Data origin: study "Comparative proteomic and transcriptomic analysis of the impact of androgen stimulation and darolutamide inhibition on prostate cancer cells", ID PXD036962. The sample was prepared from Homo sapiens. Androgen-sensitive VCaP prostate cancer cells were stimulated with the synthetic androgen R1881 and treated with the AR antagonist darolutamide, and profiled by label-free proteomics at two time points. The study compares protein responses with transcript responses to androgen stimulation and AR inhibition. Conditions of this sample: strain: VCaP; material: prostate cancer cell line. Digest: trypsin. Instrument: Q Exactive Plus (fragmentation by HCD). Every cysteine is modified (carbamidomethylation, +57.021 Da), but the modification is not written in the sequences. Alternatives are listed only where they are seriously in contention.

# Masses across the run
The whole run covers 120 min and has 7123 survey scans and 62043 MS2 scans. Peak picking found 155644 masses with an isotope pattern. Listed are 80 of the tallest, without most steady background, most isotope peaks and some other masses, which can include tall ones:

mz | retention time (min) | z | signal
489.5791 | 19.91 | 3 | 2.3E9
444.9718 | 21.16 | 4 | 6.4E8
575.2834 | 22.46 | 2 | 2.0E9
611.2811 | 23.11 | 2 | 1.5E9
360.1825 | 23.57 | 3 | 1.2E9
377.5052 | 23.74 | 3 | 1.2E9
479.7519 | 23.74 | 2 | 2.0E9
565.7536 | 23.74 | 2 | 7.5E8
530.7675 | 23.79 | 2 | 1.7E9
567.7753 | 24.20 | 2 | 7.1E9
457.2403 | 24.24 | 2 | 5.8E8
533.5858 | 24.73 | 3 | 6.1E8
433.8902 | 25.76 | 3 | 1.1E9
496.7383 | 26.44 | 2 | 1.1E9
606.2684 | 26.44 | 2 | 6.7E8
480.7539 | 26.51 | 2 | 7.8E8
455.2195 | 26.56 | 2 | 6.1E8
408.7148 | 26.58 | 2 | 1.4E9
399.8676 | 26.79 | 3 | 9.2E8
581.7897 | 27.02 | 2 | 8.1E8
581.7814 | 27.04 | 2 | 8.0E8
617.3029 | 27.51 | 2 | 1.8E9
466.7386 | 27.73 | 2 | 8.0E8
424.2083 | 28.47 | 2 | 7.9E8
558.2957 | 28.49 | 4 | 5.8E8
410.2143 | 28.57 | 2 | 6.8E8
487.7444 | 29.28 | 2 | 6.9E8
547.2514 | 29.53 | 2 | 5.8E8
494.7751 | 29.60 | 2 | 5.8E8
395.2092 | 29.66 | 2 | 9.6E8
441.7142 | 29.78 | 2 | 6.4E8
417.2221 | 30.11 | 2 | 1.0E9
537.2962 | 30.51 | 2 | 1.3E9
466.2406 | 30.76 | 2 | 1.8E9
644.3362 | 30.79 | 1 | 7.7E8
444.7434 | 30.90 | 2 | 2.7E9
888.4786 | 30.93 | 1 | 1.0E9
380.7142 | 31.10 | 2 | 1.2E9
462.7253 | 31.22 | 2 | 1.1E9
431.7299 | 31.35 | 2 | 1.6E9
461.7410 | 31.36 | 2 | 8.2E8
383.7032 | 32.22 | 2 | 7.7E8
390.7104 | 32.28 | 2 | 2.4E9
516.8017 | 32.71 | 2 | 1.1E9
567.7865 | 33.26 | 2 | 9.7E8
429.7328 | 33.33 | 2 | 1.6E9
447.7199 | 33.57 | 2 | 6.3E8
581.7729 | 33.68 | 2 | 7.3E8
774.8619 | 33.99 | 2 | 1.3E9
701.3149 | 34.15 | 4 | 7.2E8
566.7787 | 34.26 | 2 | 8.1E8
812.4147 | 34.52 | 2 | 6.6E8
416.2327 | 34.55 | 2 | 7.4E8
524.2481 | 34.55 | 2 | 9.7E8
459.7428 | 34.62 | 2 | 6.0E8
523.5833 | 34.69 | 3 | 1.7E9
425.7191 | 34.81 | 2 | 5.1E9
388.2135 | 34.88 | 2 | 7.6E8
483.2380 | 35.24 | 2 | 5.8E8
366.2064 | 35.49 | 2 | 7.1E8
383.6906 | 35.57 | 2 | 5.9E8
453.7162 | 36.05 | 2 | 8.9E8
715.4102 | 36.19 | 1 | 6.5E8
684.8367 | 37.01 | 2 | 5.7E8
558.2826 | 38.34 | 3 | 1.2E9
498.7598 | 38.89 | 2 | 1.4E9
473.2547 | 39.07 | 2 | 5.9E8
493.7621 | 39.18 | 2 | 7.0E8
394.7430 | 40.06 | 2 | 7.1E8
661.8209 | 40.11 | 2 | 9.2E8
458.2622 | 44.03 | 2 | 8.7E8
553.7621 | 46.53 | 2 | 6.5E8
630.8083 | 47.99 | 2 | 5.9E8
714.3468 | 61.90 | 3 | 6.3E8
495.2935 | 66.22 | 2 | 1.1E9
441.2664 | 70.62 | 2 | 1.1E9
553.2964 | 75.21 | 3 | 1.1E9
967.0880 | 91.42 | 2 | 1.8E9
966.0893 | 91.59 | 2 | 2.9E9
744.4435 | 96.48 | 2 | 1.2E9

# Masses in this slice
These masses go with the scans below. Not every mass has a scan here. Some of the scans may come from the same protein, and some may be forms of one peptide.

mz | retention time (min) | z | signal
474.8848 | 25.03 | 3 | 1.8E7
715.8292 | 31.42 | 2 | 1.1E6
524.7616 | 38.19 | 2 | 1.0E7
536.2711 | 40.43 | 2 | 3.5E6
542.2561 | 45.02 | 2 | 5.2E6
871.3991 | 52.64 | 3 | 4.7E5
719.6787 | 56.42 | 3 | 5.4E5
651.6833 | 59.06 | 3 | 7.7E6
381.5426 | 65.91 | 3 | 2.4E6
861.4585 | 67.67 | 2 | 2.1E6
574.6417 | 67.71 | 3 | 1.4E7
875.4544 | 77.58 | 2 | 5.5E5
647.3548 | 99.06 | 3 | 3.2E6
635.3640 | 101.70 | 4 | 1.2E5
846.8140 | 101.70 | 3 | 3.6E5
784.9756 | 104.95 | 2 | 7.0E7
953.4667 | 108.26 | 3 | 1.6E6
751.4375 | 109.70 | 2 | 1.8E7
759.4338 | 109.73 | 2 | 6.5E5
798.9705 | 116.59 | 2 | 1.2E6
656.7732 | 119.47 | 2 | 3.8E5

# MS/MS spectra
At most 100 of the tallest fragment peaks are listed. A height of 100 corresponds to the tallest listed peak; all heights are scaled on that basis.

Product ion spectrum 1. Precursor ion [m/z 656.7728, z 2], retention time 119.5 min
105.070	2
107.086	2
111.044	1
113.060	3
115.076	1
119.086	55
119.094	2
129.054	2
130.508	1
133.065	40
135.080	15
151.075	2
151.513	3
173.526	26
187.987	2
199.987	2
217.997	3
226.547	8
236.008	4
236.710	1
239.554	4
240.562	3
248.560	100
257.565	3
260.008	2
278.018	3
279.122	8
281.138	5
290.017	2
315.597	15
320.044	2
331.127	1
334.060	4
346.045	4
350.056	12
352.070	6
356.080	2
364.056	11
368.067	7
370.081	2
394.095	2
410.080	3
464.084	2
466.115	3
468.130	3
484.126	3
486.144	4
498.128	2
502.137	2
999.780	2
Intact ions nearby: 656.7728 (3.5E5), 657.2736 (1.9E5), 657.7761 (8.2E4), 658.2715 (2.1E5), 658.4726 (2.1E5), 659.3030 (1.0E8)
Peptide candidates: unknown

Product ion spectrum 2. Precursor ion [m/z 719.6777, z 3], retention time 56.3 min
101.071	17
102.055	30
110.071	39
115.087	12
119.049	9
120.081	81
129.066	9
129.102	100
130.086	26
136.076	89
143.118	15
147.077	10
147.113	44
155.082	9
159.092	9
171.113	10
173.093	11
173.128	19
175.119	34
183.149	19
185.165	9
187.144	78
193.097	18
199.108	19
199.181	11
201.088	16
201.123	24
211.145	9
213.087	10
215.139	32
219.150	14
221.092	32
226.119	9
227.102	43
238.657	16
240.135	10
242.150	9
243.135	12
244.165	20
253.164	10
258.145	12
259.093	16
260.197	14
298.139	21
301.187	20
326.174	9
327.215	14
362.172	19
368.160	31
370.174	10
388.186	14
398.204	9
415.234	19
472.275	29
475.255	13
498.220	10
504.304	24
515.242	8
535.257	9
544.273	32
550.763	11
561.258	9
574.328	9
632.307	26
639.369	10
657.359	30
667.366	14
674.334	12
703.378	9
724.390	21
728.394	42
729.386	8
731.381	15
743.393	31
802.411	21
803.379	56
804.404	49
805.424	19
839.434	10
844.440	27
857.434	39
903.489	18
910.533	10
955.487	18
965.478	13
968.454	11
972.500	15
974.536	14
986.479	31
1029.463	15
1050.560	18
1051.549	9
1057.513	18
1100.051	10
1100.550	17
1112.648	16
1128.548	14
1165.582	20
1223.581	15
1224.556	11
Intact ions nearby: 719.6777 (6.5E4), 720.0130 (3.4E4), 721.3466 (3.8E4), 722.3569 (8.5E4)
Peptide candidates:
1. SSEKELEPEAAEEALENGPK: 99%
From: Golgi resident protein GCP60 (ACBD3, Q9H3P7)
Peak labels: 147.113 -> y1 +K, 244.165 -> y2 +P, 301.187 -> y3 +G, 415.234 -> y4 +N, 544.273 -> y5 +E, 657.359 -> y6 +L, 728.394 -> y7 +A, 857.434 -> y8 +E, 986.479 -> y9 +E, 1057.513 -> y10 +A, 1128.548 -> y11 +A, 561.258 -> b5, 674.334 -> b6 +L, 803.379 -> b7 +E, 1029.463 -> b9 +PE, 515.242 -> b9(2+), 550.763 -> b10(2+) +A, 129.102 -> y1-18, 130.086 -> y1-17, 398.204 -> y4-17, 839.434 -> y8-18, 968.454 -> y9-18, 147.077 -> a2, 298.139 -> int. PEA, 498.220 -> int. PEAAE, 102.055 -> imm E

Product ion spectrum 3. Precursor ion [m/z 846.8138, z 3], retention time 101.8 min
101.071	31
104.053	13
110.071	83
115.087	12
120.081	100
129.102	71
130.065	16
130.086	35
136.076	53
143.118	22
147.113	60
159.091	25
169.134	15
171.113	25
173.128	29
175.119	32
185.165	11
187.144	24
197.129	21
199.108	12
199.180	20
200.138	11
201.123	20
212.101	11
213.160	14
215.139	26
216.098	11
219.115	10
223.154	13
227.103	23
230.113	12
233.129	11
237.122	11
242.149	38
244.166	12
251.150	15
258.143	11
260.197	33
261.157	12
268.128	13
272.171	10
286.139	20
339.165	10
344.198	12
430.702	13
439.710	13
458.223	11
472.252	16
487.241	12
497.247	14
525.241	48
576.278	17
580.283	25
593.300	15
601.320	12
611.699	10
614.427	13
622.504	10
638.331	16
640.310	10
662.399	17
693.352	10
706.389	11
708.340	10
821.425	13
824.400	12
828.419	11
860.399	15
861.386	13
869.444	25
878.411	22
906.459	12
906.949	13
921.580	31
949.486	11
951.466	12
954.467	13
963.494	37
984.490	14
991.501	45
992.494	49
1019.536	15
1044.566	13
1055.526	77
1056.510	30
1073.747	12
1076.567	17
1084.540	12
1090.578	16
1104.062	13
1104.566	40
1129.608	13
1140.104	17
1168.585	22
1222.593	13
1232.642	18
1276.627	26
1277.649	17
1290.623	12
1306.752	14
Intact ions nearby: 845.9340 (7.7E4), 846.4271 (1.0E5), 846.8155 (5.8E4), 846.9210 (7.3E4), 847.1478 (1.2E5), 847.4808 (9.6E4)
Peptide candidates:
1. RFEFPNSLIQSQAVGHLIAAVLK: 99%
From: Focadhesin (FOCAD, Q5VW36)
Peak labels: 147.113 -> y1 +K, 260.197 -> y2 +L, 614.427 -> y6, 921.580 -> y9 +GHL, 580.283 -> b4, 878.411 -> b7 +PNS, 439.710 -> b7(2+), 991.501 -> b8 +L, 1104.566 -> b9 +I, 1232.642 -> b10 +Q, 906.459 -> b16(2+), 1019.536 -> b18(2+) +LI, 1090.578 -> b20(2+) +AA, 1140.104 -> b21(2+) +V, 129.102 -> y1-18, 130.086 -> y1-17, 860.399 -> b7-18, 861.386 -> b7-17, 430.702 -> b7-18(2+), 487.241 -> b8-18(2+), 963.494 -> a8, 242.149 -> int. AAV, 101.071 -> imm Q, 110.071 -> imm H, 120.081 -> imm F

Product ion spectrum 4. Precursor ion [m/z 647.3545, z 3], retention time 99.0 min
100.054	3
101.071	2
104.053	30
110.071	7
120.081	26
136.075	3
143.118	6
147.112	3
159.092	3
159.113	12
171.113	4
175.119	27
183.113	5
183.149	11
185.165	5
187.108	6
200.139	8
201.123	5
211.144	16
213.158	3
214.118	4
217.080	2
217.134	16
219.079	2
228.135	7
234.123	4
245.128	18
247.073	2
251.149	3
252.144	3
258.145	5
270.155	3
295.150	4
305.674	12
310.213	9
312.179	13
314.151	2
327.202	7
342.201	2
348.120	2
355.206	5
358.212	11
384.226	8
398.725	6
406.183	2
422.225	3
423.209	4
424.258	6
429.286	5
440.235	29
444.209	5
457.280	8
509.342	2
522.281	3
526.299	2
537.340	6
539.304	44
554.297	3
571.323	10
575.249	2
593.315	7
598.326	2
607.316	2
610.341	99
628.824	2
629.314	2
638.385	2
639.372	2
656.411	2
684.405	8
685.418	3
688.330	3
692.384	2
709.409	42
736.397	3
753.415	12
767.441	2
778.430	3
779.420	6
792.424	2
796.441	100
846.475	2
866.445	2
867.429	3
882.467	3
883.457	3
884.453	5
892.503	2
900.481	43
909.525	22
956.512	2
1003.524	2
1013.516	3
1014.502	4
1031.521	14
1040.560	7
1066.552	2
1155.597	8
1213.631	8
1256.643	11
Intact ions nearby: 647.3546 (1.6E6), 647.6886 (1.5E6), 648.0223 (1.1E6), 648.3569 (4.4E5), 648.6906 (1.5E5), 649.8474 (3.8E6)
Peptide candidates:
1. FPLVNLTDMLSVAVQHR: 98%
From: Focadhesin (FOCAD, Q5VW36)
Peak labels: 175.119 -> y1 +R, 312.179 -> y2 +H, 440.235 -> y3 +Q, 539.304 -> y4 +V, 270.155 -> y4(2+), 610.341 -> y5 +A, 305.674 -> y5(2+), 709.409 -> y6 +V, 355.206 -> y6(2+), 796.441 -> y7 +S, 398.725 -> y7(2+), 909.525 -> y8 +L, 1040.560 -> y9 +M, 1155.597 -> y10 +D, 1256.643 -> y11 +T, 628.824 -> y11(2+), 598.326 -> y16(3+), 245.128 -> b2 +FP, 358.212 -> b3 +L, 457.280 -> b4 +V, 571.323 -> b5 +N, 684.405 -> b6 +L, 900.481 -> b8 +TD, 1031.521 -> b9 +M, 295.150 -> y2-17, 422.225 -> y3-18, 423.209 -> y3-17, 522.281 -> y4-17, 593.315 -> y5-17, 692.384 -> y6-17, 778.430 -> y7-18, 779.420 -> y7-17, 892.503 -> y8-17, 554.297 -> b5-17, 767.441 -> b7-18, 882.467 -> b8-18, 1013.516 -> b9-18, 1014.502 -> b9-17, 1213.631 -> b11-18, 217.134 -> a2, 429.286 -> a4, 656.411 -> a6, 1003.524 -> a9, 143.118 -> int. VA-28, 159.113 -> int. SV-28, 171.113 -> int. VA, 183.113 -> int. LS-18, 183.149 -> int. PL-28, 185.165 -> int. LV-28, 187.108 -> int. SV, 200.139 -> int. NL-28, 201.123 -> int. LS, 211.144 -> int. PL, 213.158 -> int. LV, 214.118 -> int. VN, 217.080 -> int. TD, 219.079 -> int. DM-28, 228.135 -> int. NL, 247.073 -> int. DM, 258.145 -> int. SVA, 310.213 -> int. PLV, 327.202 -> int. LVN, 348.120 -> int. TDM, 424.258 -> int. PLVN, 444.209 -> int. NLTD, 537.340 -> int. PLVNL, 638.385 -> int. PLVNLT, 101.071 -> imm Q, 104.053 -> imm M, 110.071 -> imm H, 120.081 -> imm F

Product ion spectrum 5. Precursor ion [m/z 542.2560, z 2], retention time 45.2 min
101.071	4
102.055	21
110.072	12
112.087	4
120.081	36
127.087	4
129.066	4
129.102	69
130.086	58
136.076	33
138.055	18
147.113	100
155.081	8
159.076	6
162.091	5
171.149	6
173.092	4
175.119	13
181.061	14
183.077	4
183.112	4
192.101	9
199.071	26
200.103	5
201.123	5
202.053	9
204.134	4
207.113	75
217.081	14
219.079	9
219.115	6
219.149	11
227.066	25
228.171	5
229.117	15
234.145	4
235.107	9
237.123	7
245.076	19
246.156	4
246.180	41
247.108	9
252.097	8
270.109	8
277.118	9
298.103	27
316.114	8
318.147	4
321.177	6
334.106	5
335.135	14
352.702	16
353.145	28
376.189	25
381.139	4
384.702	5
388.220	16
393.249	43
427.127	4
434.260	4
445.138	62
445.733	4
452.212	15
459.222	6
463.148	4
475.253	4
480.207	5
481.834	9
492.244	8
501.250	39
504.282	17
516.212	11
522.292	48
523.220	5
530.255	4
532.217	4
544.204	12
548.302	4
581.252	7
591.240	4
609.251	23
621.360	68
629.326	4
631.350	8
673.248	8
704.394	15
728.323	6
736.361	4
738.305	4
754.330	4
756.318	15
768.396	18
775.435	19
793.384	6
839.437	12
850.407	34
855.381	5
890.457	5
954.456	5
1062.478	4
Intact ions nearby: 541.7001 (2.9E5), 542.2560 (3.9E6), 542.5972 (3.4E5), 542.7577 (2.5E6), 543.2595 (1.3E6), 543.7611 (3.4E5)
Peptide candidates:
1. EDAM[Oxidation]VEFVK: 99%
From: Golgi resident protein GCP60 (ACBD3, Q9H3P7)
Peak labels: 147.113 -> y1 +K, 246.180 -> y2 +V, 393.249 -> y3 +F, 522.292 -> y4 +E, 621.360 -> y5 +V, 768.396 -> y6 +M[Oxidation], 384.702 -> y6(2+), 839.437 -> y7 +A, 954.456 -> y8 +D, 245.076 -> b2 +ED, 316.114 -> b3 +A, 463.148 -> b4 +M[Oxidation], 129.102 -> y1-18, 130.086 -> y1-17, 228.171 -> y2-18, 504.282 -> y4-18, 704.394 -> y6-64, 352.702 -> y6-64(2+), 376.189 -> y6-17(2+), 775.435 -> y7-64, 890.457 -> y8-64, 227.066 -> b2-18, 298.103 -> b3-18, 445.138 -> b4-18, 544.204 -> b5-18, 673.248 -> b6-18, 102.055 -> a1, 217.081 -> a2, 201.123 -> int. VE-28, 219.079 -> int. AM[Oxidation], 219.115 -> int. M[Oxidation]V-28, 229.117 -> int. VE, 247.108 -> int. M[Oxidation]V, 277.118 -> int. EF, 318.147 -> int. AM[Oxidation]V, 334.106 -> int. DAM[Oxidation], 475.253 -> int. VEFV, 523.220 -> int. M[Oxidation]VEF, 120.081 -> imm F

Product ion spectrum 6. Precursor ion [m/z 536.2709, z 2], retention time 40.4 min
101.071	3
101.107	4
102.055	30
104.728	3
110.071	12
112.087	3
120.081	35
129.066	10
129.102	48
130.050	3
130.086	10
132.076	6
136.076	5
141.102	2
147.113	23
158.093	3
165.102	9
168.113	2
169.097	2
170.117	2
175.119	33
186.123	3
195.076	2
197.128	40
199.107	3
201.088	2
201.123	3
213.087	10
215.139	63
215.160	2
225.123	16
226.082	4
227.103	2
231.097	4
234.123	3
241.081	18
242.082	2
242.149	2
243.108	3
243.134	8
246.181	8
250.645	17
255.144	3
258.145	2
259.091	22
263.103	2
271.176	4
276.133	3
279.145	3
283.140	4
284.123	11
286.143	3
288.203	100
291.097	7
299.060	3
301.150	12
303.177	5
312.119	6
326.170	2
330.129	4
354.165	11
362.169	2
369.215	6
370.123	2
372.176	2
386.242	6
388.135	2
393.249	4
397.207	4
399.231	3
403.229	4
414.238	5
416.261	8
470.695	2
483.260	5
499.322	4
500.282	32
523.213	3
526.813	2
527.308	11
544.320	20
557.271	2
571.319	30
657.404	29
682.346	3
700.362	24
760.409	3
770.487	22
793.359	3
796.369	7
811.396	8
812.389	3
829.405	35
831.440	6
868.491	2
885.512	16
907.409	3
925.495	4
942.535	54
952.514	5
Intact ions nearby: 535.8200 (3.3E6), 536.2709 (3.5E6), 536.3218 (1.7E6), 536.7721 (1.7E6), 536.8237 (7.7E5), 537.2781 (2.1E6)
Peptide candidates:
1. EIEEAPDIR: 99%
From: RNA polymerase II subunit A C-terminal domain phosphatase (CTDP1, Q9Y5B0)
Peak labels: 175.119 -> y1 +R, 288.203 -> y2 +I, 403.229 -> y3 +D, 500.282 -> y4 +P, 250.645 -> y4(2+), 571.319 -> y5 +A, 700.362 -> y6 +E, 829.405 -> y7 +E, 243.134 -> b2 +EI, 372.176 -> b3 +E, 158.093 -> y1-17, 271.176 -> y2-17, 483.260 -> y4-17, 682.346 -> y6-18, 811.396 -> y7-18, 225.123 -> b2-18, 354.165 -> b3-18, 102.055 -> a1, 215.139 -> a2, 141.102 -> int. AP-28, 169.097 -> int. AP, 201.088 -> int. EA, 213.087 -> int. PD, 231.097 -> int. EE-28, 241.081 -> int. EE-18, 259.091 -> int. EE, 284.123 -> int. APD, 312.119 -> int. EEA-18, 326.170 -> int. PDI, 330.129 -> int. EEA, 397.207 -> int. APDI, 112.087 -> imm R-17
Apparently also in the isolation window: KGDIIQLQR [z=2] - 186.123 -> b2, 301.150 -> b3, 303.177 -> y2, 416.261 -> y3, 544.320 -> y4, 657.404 -> y5, 770.487 -> y6, 885.512 -> y7, 942.535 -> y8

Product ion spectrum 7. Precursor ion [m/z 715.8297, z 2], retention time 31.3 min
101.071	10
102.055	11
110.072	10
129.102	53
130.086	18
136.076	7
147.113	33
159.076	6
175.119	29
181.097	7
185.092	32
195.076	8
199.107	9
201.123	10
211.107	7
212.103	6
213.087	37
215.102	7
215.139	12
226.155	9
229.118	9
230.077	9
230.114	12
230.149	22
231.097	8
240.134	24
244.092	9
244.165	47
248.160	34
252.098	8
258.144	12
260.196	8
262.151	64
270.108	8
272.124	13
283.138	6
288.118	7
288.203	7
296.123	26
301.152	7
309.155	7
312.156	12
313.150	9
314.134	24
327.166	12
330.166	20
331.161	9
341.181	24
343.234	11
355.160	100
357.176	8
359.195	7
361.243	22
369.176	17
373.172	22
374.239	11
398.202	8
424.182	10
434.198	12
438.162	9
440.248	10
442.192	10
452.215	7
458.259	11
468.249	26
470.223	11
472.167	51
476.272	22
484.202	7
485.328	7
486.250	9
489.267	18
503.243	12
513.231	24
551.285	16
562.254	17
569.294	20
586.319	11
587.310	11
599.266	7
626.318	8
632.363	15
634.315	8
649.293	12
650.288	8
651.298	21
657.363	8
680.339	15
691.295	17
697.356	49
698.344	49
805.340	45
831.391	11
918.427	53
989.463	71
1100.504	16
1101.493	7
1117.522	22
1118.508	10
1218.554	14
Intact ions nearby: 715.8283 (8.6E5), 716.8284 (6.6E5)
Peptide candidates:
1. DPTQALNEQGDSR: 99%
From: WD repeat and FYVE domain-containing protein 3 (WDFY3, Q8IZQ1)
Peak labels: 175.119 -> y1 +R, 262.151 -> y2 +S, 434.198 -> y4 +GD, 562.254 -> y5 +Q, 691.295 -> y6 +E, 805.340 -> y7 +N, 918.427 -> y8 +L, 989.463 -> y9 +A, 1117.522 -> y10 +Q, 213.087 -> b2 +DP, 314.134 -> b3 +T, 442.192 -> b4 +Q, 513.231 -> b5 +A, 626.318 -> b6 +L, 1100.504 -> y10-17, 195.076 -> b2-18, 296.123 -> b3-18, 424.182 -> b4-18, 185.092 -> a2, 283.138 -> int. TQA-18, 301.152 -> int. TQA, 309.155 -> int. PTQ-18, 327.166 -> int. PTQ, 357.176 -> int. LNE, 398.202 -> int. PTQA, 101.071 -> imm Q, 102.055 -> imm E

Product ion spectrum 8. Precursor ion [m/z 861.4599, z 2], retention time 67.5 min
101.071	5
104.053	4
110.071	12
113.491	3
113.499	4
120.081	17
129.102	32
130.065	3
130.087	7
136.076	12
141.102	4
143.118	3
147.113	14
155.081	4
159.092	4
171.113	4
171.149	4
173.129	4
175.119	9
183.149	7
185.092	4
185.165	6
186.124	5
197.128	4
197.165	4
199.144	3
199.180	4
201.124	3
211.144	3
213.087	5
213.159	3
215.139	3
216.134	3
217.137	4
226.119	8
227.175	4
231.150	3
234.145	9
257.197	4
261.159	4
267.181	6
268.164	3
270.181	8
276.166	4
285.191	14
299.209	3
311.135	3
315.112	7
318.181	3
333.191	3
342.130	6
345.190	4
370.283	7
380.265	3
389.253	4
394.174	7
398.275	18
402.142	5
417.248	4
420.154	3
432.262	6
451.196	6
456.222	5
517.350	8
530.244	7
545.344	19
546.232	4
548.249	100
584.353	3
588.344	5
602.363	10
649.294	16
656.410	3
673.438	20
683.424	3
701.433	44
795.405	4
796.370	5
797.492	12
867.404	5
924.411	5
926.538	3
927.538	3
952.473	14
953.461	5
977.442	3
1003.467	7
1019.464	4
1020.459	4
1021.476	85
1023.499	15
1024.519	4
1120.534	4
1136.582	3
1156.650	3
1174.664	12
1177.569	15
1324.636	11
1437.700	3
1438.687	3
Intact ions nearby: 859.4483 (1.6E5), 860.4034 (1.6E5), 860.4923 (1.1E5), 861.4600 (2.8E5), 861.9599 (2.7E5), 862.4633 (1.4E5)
Peptide candidates:
1. KGVLFGVPGAFTPGCSK: 99%
From: Peroxiredoxin-5, mitochondrial (PRDX5, P30044)
Peak labels: 147.113 -> y1 +K, 234.145 -> y2 +S, 394.174 -> y3 +C, 451.196 -> y4 +G, 548.249 -> y5 +P, 649.294 -> y6 +T, 796.370 -> y7 +F, 867.404 -> y8 +A, 924.411 -> y9 +G, 1021.476 -> y10 +P, 1120.534 -> y11 +V, 1177.569 -> y12 +G, 1324.636 -> y13 +F, 1437.700 -> y14 +L, 186.124 -> b2 +KG, 285.191 -> b3 +V, 398.275 -> b4 +L, 545.344 -> b5 +F, 602.363 -> b6 +G, 701.433 -> b7 +V, 926.538 -> b10 +PGA, 1174.664 -> b12 +FT, 129.102 -> y1-18, 130.087 -> y1-17, 216.134 -> y2-18, 530.244 -> y5-18, 1003.467 -> y10-18, 267.181 -> b3-18, 268.164 -> b3-17, 380.265 -> b4-18, 584.353 -> b6-18, 683.424 -> b7-18, 1156.650 -> b12-18, 257.197 -> a3, 370.283 -> a4, 517.350 -> a5, 673.438 -> a7, 155.081 -> int. PG, 185.165 -> int. VL-28, 197.128 -> int. VP, 213.159 -> int. VL, 226.119 -> int. PGA, 261.159 -> int. LF, 270.181 -> int. GVL, 315.112 -> int. PGC, 318.181 -> int. LFG, 402.142 -> int. PGCS, 417.248 -> int. GVLF, 120.081 -> imm F, 927.538 -> b10 M+1

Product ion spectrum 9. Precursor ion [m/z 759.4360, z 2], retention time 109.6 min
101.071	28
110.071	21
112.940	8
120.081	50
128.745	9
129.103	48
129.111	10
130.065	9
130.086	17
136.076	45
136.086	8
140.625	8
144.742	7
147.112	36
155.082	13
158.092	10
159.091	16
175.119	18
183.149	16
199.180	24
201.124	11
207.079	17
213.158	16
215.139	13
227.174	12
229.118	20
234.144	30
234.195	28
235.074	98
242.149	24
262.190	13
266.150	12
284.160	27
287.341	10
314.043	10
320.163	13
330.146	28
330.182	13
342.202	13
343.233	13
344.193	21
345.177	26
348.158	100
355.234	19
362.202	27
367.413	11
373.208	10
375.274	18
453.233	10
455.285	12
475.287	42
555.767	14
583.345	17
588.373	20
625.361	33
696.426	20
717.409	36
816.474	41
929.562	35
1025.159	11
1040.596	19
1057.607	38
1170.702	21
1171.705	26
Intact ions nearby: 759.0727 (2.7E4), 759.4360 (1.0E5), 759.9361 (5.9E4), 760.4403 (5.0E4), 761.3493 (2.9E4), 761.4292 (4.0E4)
Peptide candidates:
1. M[Oxidation]SLLQLVEILQSK: 99%
From: Unconventional myosin-Ic (MYO1C, O00159)
Peak labels: 147.112 -> y1 +K, 234.144 -> y2 +S, 362.202 -> y3 +Q, 475.287 -> y4 +L, 588.373 -> y5 +I, 717.409 -> y6 +E, 816.474 -> y7 +V, 929.562 -> y8 +L, 1170.702 -> y10 +LQ, 235.074 -> b2 +M[Oxidation]S, 348.158 -> b3 +L, 129.103 -> y1-18, 130.086 -> y1-17, 344.193 -> y3-18, 345.177 -> y3-17, 1040.596 -> y9-17, 284.160 -> b3-64, 330.146 -> b3-18, 207.079 -> a2, 320.163 -> a3, 199.180 -> int. LL-28, 201.124 -> int. SL, 213.158 -> int. LV, 227.174 -> int. LL, 229.118 -> int. VE, 242.149 -> int. LQ, 342.202 -> int. LVE, 355.234 -> int. LLQ, 455.285 -> int. LVEI, 101.071 -> imm Q, 1171.705 -> y10 M+1

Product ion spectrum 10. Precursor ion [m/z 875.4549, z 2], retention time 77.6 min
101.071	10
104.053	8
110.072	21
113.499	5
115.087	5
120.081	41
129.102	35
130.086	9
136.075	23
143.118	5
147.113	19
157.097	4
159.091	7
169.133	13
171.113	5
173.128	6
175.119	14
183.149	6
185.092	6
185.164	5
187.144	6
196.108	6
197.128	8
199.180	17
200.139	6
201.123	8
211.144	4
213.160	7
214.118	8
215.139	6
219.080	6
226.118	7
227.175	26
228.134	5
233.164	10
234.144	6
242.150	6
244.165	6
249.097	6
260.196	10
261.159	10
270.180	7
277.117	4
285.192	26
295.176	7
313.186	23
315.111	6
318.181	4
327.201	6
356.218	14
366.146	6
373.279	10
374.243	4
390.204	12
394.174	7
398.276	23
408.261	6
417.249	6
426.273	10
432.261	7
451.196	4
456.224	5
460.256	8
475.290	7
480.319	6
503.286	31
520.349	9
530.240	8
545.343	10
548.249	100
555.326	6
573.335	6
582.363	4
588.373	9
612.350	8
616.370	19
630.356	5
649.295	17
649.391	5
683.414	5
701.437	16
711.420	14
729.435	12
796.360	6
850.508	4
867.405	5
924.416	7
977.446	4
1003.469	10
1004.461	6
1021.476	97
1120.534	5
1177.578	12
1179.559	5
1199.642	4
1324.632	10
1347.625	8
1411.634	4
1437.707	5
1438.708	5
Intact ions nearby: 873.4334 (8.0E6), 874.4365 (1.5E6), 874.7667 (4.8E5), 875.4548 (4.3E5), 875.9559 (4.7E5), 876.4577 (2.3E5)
Relative to scan 8, the neutral mass is about 27.99 Da heavier. Shared peaks include scan 8's y7, y8, y9, y10, y11, y12, y13 and y14. Moved by the same mass: scan 8's b2 to 214.118, b3 to 313.186, b4 to 426.273, b5 to 573.335, b6 to 630.356.
Peptide candidates:
1. [Formyl]-KGVLFGVPGAFTPGCSK: 90%
From: Peroxiredoxin-5, mitochondrial (PRDX5, P30044)
Peak labels: 147.113 -> y1 +K, 234.144 -> y2 +S, 394.174 -> y3 +C, 451.196 -> y4 +G, 548.249 -> y5 +P, 649.295 -> y6 +T, 796.360 -> y7 +F, 867.405 -> y8 +A, 924.416 -> y9 +G, 1021.476 -> y10 +P, 1120.534 -> y11 +V, 1177.578 -> y12 +G, 1324.632 -> y13 +F, 1437.707 -> y14 +L, 157.097 -> b1 +[Formyl]-K, 214.118 -> b2 +G, 313.186 -> b3 +V, 426.273 -> b4 +L, 573.335 -> b5 +F, 630.356 -> b6 +G, 729.435 -> b7 +V, 130.086 -> y1-17, 530.240 -> y5-18, 1003.469 -> y10-18, 1004.461 -> y10-17, 196.108 -> b2-18, 295.176 -> b3-18, 408.261 -> b4-18, 555.326 -> b5-18, 612.350 -> b6-18, 711.420 -> b7-18, 129.102 -> a1, 285.192 -> a3, 398.276 -> a4, 545.343 -> a5, 701.437 -> a7, 169.133 -> int. VP-28, 185.164 -> int. VL-28, 197.128 -> int. VP, 213.160 -> int. VL, 226.118 -> int. PGA, 233.164 -> int. LF-28, 261.159 -> int. LF, 270.180 -> int. GVL, 315.111 -> int. PGC, 318.181 -> int. LFG, 417.249 -> int. GVLF, 120.081 -> imm F, 1438.708 -> y14 M+1

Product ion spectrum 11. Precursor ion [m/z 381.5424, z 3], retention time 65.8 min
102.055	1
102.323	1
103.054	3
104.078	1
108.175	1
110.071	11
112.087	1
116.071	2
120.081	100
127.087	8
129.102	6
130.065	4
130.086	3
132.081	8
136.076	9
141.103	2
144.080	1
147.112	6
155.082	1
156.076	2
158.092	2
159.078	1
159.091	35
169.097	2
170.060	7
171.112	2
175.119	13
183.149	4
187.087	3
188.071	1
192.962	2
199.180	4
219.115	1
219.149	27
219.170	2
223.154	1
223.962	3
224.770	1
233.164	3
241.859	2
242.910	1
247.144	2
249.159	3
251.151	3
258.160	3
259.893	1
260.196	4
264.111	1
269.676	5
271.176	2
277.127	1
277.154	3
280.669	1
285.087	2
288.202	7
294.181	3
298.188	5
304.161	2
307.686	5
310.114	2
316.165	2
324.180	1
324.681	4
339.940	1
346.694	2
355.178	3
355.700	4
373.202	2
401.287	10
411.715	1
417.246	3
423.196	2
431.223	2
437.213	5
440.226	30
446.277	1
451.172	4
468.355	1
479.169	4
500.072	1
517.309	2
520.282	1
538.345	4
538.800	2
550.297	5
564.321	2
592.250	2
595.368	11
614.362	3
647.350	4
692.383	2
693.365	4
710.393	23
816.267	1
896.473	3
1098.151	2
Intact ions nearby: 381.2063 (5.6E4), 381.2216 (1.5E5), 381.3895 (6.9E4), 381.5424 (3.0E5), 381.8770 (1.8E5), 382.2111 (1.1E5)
Peptide candidates:
1. SSKEDGHILR isolated at M+1: 90%
From: Serine protease FAM111B (FAM111B, Q6SJ93)
Peak labels: 175.119 -> y1 +R, 288.202 -> y2 +L, 401.287 -> y3 +I, 538.345 -> y4 +H, 269.676 -> y4(2+), 595.368 -> y5 +G, 298.188 -> y5(2+), 710.393 -> y6 +D, 355.700 -> y6(2+), 158.092 -> y1-17, 271.176 -> y2-17, 692.383 -> y6-18, 693.365 -> y6-17, 346.694 -> y6-18(2+), 310.114 -> int. DGH, 423.196 -> int. DGHI, 102.055 -> imm E, 110.071 -> imm H, 112.087 -> imm R-17

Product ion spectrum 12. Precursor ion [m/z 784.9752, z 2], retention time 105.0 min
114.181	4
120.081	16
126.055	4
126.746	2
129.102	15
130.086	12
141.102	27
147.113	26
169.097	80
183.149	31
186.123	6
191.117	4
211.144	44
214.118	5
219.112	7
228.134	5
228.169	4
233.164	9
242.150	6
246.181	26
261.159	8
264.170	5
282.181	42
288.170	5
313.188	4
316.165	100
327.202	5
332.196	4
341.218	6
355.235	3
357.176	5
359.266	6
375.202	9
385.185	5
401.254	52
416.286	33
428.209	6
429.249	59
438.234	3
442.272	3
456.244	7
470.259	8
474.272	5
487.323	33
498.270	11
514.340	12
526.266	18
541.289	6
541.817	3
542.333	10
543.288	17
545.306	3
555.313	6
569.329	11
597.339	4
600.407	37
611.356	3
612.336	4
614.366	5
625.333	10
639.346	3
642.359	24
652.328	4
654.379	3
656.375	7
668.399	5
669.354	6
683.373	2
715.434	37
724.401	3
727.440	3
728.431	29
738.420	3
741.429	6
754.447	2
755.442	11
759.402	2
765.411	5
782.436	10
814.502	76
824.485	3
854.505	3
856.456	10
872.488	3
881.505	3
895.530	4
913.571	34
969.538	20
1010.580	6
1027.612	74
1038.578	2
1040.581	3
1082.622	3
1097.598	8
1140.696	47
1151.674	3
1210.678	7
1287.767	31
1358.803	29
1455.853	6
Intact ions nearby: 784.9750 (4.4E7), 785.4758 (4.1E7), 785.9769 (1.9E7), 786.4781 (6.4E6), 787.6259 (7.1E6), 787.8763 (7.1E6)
Peptide candidates:
1. IPAFLNVVDIAGLVK: 99%
From: Obg-like ATPase 1 (OLA1, Q9NTK5)
Peak labels: 147.113 -> y1 +K, 246.181 -> y2 +V, 359.266 -> y3 +L, 416.286 -> y4 +G, 487.323 -> y5 +A, 600.407 -> y6 +I, 715.434 -> y7 +D, 814.502 -> y8 +V, 913.571 -> y9 +V, 1027.612 -> y10 +N, 1140.696 -> y11 +L, 1287.767 -> y12 +F, 1358.803 -> y13 +A, 1455.853 -> y14 +P, 728.431 -> y14(2+), 211.144 -> b2 +IP, 282.181 -> b3 +A, 429.249 -> b4 +F, 542.333 -> b5 +L, 656.375 -> b6 +N, 755.442 -> b7 +V, 854.505 -> b8 +V, 969.538 -> b9 +D, 1082.622 -> b10 +I, 1210.678 -> b12 +AG, 129.102 -> y1-18, 130.086 -> y1-17, 228.169 -> y2-18, 1010.580 -> y10-17, 264.170 -> b3-18, 639.346 -> b6-17, 738.420 -> b7-17, 183.149 -> a2, 401.254 -> a4, 514.340 -> a5, 141.102 -> int. PA-28, 169.097 -> int. PA, 186.123 -> int. NV-28, 191.117 -> int. AF-28, 214.118 -> int. NV, 219.112 -> int. AF, 228.134 -> int. LN, 233.164 -> int. FL-28, 242.150 -> int. IAG, 261.159 -> int. FL, 313.188 -> int. NVV, 316.165 -> int. PAF, 327.202 -> int. LNV, 332.196 -> int. AFL, 341.218 -> int. AGLV, 355.235 -> int. IAGL, 357.176 -> int. DIAG, 375.202 -> int. FLN, 474.272 -> int. FLNV, 543.288 -> int. PAFLN, 642.359 -> int. PAFLNV, 120.081 -> imm F

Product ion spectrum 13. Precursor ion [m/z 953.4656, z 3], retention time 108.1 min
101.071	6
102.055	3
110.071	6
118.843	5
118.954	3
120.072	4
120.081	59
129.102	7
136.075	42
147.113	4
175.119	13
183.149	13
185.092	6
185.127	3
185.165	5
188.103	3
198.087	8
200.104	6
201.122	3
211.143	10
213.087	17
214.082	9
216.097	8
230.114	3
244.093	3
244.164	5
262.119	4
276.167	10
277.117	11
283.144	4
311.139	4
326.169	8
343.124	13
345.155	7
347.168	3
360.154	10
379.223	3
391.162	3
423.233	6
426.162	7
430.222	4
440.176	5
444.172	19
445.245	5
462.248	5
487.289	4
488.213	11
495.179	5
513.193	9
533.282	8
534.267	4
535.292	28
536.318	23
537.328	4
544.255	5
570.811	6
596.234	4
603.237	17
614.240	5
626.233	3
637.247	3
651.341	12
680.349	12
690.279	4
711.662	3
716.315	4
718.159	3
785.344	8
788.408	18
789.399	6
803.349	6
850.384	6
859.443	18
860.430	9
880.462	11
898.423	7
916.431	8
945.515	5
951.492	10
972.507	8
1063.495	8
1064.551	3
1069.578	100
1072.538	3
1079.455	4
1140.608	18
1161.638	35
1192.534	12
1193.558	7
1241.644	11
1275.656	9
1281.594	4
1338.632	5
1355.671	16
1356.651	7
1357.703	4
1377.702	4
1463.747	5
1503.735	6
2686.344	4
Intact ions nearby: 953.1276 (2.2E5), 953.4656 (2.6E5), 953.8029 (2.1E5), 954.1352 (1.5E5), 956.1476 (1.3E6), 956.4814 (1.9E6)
Peptide candidates:
1. LPDFQDSIFEYFN[Deamidated]TAPLAHDLTFR: 85%
2. LPDFQDSIFEYFNTAPLAHDLTFR isolated at M+1: 10%
The extra dalton could be deamidation or an isotope peak.
From: Serine/threonine-protein kinase MRCK beta (CDC42BPB, Q9Y5S2)
Peak labels, assuming the first: 175.119 -> y1 +R, 423.233 -> y3 +TF, 536.318 -> y4 +L, 651.341 -> y5 +D, 788.408 -> y6 +H, 859.443 -> y7 +A, 430.222 -> y7(2+), 972.507 -> y8 +L, 1069.578 -> y9 +P, 535.292 -> y9(2+), 1140.608 -> y10 +A, 570.811 -> y10(2+), 1241.644 -> y11 +T, 1503.735 -> y13 +FN[Deamidated], 898.423 -> y15(2+) +EY, 1193.558 -> y20(2+), 211.143 -> b2 +LP, 326.169 -> b3 +D, 716.315 -> b6 +FQD, 803.349 -> b7 +S, 916.431 -> b8 +I, 1063.495 -> b9 +F, 1192.534 -> b10 +E, 785.344 -> b7-18, 183.149 -> a2, 185.092 -> int. PD-28, 185.127 -> int. LA, 201.122 -> int. SI, 213.087 -> int. PD, 216.097 -> int. QD-28, 244.093 -> int. QD, 277.117 -> int. FE, 283.144 -> int. YF-28, 311.139 -> int. YF, 360.154 -> int. PDF, 426.162 -> int. YFN[Deamidated], 440.176 -> int. FEY, 488.213 -> int. PDFQ, 534.267 -> int. PLAHD, 603.237 -> int. PDFQD, 101.071 -> imm Q, 102.055 -> imm E, 110.071 -> imm H, 120.081 -> imm F, 136.075 -> imm Y

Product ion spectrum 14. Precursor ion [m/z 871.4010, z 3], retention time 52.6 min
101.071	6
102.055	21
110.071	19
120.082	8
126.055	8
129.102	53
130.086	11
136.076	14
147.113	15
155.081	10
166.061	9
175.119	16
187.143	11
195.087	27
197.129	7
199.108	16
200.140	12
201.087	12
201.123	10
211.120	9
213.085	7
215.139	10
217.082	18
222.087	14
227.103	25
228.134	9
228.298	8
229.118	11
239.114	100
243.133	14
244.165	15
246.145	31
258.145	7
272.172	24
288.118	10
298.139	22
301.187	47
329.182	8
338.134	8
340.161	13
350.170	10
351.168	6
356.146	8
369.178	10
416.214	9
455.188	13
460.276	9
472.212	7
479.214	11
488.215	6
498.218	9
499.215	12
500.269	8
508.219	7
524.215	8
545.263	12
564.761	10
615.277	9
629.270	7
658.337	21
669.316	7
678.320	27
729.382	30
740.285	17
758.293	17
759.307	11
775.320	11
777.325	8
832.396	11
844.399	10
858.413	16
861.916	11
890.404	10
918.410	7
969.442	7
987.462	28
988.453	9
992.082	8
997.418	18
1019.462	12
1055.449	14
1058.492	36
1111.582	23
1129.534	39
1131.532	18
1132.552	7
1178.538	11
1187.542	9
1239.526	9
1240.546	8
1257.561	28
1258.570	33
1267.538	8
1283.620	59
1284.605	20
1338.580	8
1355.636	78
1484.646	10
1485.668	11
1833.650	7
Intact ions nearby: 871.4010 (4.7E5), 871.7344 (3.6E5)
Relative to scan 2, this peptide measures about 455.17 Da heavier. Shared peaks include scan 2's y1, y2 and y3.
Peptide candidates:
1. THTDSSEKELEPEAAEEALEN[Deamidated]GPK: 99%
From: Golgi resident protein GCP60 (ACBD3, Q9H3P7)
Peak labels: 147.113 -> y1 +K, 244.165 -> y2 +P, 301.187 -> y3 +G, 416.214 -> y4 +N[Deamidated], 658.337 -> y6 +LE, 729.382 -> y7 +A, 858.413 -> y8 +E, 987.462 -> y9 +E, 1058.492 -> y10 +A, 1129.534 -> y11 +A, 1258.570 -> y12 +E, 1355.636 -> y13 +P, 678.320 -> y13(2+), 1187.542 -> y22(2+), 239.114 -> b2 +TH, 340.161 -> b3 +T, 455.188 -> b4 +D, 758.293 -> b7 +SSE, 508.219 -> b9(2+) +KE, 564.761 -> b10(2+) +L, 1257.561 -> b11 +E, 129.102 -> y1-18, 130.086 -> y1-17, 969.442 -> y9-18, 669.316 -> y13-18(2+), 1178.538 -> y22-18(2+), 524.215 -> b5-18, 740.285 -> b7-18, 997.418 -> b9-18, 499.215 -> b9-18(2+), 211.120 -> a2, 155.081 -> int. GP, 199.108 -> int. EP-28, 201.087 -> int. EA, 215.139 -> int. EL-28, 217.082 -> int. TD, 227.103 -> int. EP, 243.133 -> int. EL, 258.145 -> int. EK, 298.139 -> int. PEA, 338.134 -> int. EPE-18, 356.146 -> int. EPE, 369.178 -> int. PEAA, 498.218 -> int. PEAAE, 500.269 -> int. EKEL, 102.055 -> imm E, 110.071 -> imm H

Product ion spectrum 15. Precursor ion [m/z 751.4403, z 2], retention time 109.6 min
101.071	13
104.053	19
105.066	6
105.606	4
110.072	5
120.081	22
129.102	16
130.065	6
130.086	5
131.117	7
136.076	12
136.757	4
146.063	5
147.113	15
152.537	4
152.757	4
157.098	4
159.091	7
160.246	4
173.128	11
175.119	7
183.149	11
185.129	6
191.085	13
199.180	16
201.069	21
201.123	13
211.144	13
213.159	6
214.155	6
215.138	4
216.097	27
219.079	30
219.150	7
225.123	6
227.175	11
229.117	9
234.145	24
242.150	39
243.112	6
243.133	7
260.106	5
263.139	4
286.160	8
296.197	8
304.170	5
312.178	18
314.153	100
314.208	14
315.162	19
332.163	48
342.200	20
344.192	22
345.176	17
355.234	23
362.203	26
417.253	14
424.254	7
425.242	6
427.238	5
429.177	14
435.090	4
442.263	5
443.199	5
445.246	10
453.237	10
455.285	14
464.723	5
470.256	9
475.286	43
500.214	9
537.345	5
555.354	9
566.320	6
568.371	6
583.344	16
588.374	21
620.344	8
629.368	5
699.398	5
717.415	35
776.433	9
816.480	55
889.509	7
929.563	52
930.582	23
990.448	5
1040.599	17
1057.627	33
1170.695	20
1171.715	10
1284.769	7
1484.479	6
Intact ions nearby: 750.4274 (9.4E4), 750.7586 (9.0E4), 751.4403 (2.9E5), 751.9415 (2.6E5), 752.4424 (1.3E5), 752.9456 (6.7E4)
Against scan 9, this peptide measures about 15.99 Da lighter. The peaks in common include that scan's y1, y2, y3, y4, y5, y6, y7 and y8. Moved by the same mass: scan 9's b2 to 219.079, b3 to 332.163.
Peptide candidates:
1. MSLLQLVEILQSK: 99%
From: Unconventional myosin-Ic (MYO1C, O00159)
Peak labels: 147.113 -> y1 +K, 234.145 -> y2 +S, 362.203 -> y3 +Q, 475.286 -> y4 +L, 588.374 -> y5 +I, 717.415 -> y6 +E, 816.480 -> y7 +V, 929.563 -> y8 +L, 1057.627 -> y9 +Q, 219.079 -> b2 +MS, 332.163 -> b3 +L, 445.246 -> b4 +L, 129.102 -> y1-18, 130.086 -> y1-17, 344.192 -> y3-18, 345.176 -> y3-17, 699.398 -> y6-18, 1040.599 -> y9-17, 201.069 -> b2-18, 314.153 -> b3-18, 427.238 -> b4-18, 191.085 -> a2, 304.170 -> a3, 417.253 -> a4, 173.128 -> int. SL-28, 199.180 -> int. LL-28, 201.123 -> int. SL, 213.159 -> int. LV, 214.155 -> int. LQ-28, 215.138 -> int. EI-28, 216.097 -> int. QS, 225.123 -> int. EI-18, 227.175 -> int. LL, 229.117 -> int. VE, 242.150 -> int. LQ, 243.133 -> int. EI, 296.197 -> int. SLL-18, 314.208 -> int. SLL, 342.200 -> int. LVE, 355.234 -> int. LLQ, 442.263 -> int. SLLQ, 455.285 -> int. LVEI, 101.071 -> imm Q, 104.053 -> imm M

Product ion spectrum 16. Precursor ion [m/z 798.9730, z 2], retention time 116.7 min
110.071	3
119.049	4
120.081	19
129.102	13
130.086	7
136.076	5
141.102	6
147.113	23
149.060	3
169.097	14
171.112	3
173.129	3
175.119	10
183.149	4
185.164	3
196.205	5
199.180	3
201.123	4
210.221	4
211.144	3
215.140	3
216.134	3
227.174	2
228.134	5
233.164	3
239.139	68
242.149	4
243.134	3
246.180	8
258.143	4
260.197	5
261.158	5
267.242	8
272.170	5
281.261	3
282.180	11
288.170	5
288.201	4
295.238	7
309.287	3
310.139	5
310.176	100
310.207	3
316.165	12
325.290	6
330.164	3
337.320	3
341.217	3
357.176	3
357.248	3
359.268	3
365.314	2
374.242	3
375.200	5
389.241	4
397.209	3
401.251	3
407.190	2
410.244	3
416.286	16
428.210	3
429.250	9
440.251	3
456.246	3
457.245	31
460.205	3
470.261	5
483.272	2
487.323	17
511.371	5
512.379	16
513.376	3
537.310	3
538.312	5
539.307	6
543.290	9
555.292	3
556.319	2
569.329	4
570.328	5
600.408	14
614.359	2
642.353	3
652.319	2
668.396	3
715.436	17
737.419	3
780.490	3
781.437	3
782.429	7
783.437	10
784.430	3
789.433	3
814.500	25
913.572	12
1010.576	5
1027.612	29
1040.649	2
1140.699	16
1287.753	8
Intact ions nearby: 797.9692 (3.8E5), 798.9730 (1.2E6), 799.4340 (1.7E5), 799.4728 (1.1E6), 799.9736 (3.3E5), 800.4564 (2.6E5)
Against scan 12, this peptide measures about 28.00 Da heavier. The peaks in common include that scan's y5, y6, y7, y8, y9, y10, y11 and y12. Shifted by that mass: scan 12's b2 to 239.139, b3 to 310.176, b4 to 457.245, b5 to 570.328, b7 to 783.437.
Peptide candidates:
1. [Formyl]-IPAFLNVVDIAGLVK: 90%
From: Obg-like ATPase 1 (OLA1, Q9NTK5)
Peak labels: 147.113 -> y1 +K, 246.180 -> y2 +V, 359.268 -> y3 +L, 416.286 -> y4 +G, 487.323 -> y5 +A, 600.408 -> y6 +I, 715.436 -> y7 +D, 814.500 -> y8 +V, 913.572 -> y9 +V, 1027.612 -> y10 +N, 1140.699 -> y11 +L, 1287.753 -> y12 +F, 239.139 -> b2 +[Formyl]-IP, 310.176 -> b3 +A, 457.245 -> b4 +F, 570.328 -> b5 +L, 783.437 -> b7 +NV, 129.102 -> y1-18, 130.086 -> y1-17, 1010.576 -> y10-17, 211.144 -> a2, 282.180 -> a3, 429.250 -> a4, 141.102 -> int. PA-28, 169.097 -> int. PA, 171.112 -> int. GL, 228.134 -> int. LN, 233.164 -> int. FL-28, 242.149 -> int. IAG, 261.158 -> int. FL, 316.165 -> int. PAF, 341.217 -> int. AGLV, 357.176 -> int. DIAG, 375.200 -> int. FLN, 543.290 -> int. PAFLN, 120.081 -> imm F

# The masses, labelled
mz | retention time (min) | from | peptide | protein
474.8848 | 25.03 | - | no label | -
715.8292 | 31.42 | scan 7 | DPTQALNEQGDSR | WDFY3
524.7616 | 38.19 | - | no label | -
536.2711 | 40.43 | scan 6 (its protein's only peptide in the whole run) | EIEEAPDIR | CTDP1 (rests on one peptide)
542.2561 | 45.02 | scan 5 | EDAM[Oxidation]VEFVK | ACBD3
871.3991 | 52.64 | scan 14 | THTDSSEKELEPEAAEEALEN[Deamidated]GPK | ACBD3
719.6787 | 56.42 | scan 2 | SSEKELEPEAAEEALENGPK | ACBD3
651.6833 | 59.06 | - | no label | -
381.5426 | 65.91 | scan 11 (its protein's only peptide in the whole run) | SSKEDGHILR isolated at M+1 | FAM111B (rests on one peptide)
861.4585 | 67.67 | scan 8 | KGVLFGVPGAFTPGCSK | PRDX5
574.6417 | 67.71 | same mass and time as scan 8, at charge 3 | KGVLFGVPGAFTPGCSK | PRDX5
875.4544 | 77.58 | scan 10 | [Formyl]-KGVLFGVPGAFTPGCSK | PRDX5
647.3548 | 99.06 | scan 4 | FPLVNLTDMLSVAVQHR | FOCAD
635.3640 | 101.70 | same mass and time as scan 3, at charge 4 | RFEFPNSLIQSQAVGHLIAAVLK | FOCAD
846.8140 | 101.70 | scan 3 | RFEFPNSLIQSQAVGHLIAAVLK | FOCAD
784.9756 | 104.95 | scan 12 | IPAFLNVVDIAGLVK | OLA1
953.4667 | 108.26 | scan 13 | LPDFQDSIFEYFN[Deamidated]TAPLAHDLTFR | CDC42BPB
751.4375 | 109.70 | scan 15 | MSLLQLVEILQSK | MYO1C
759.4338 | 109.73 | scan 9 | M[Oxidation]SLLQLVEILQSK | MYO1C
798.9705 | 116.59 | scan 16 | [Formyl]-IPAFLNVVDIAGLVK | OLA1
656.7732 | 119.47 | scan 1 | no label | -

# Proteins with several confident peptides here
- Scans 2, 5 and 14: 3 peptides of Golgi resident protein GCP60 (ACBD3, Q9H3P7). These scans cover residues 155-163 and 340-363 of its 528 residues.
- Scans 3 and 4: 2 peptides of Focadhesin (FOCAD, Q5VW36). These scans cover residues 8-30 and 1595-1611 of its 1801 residues.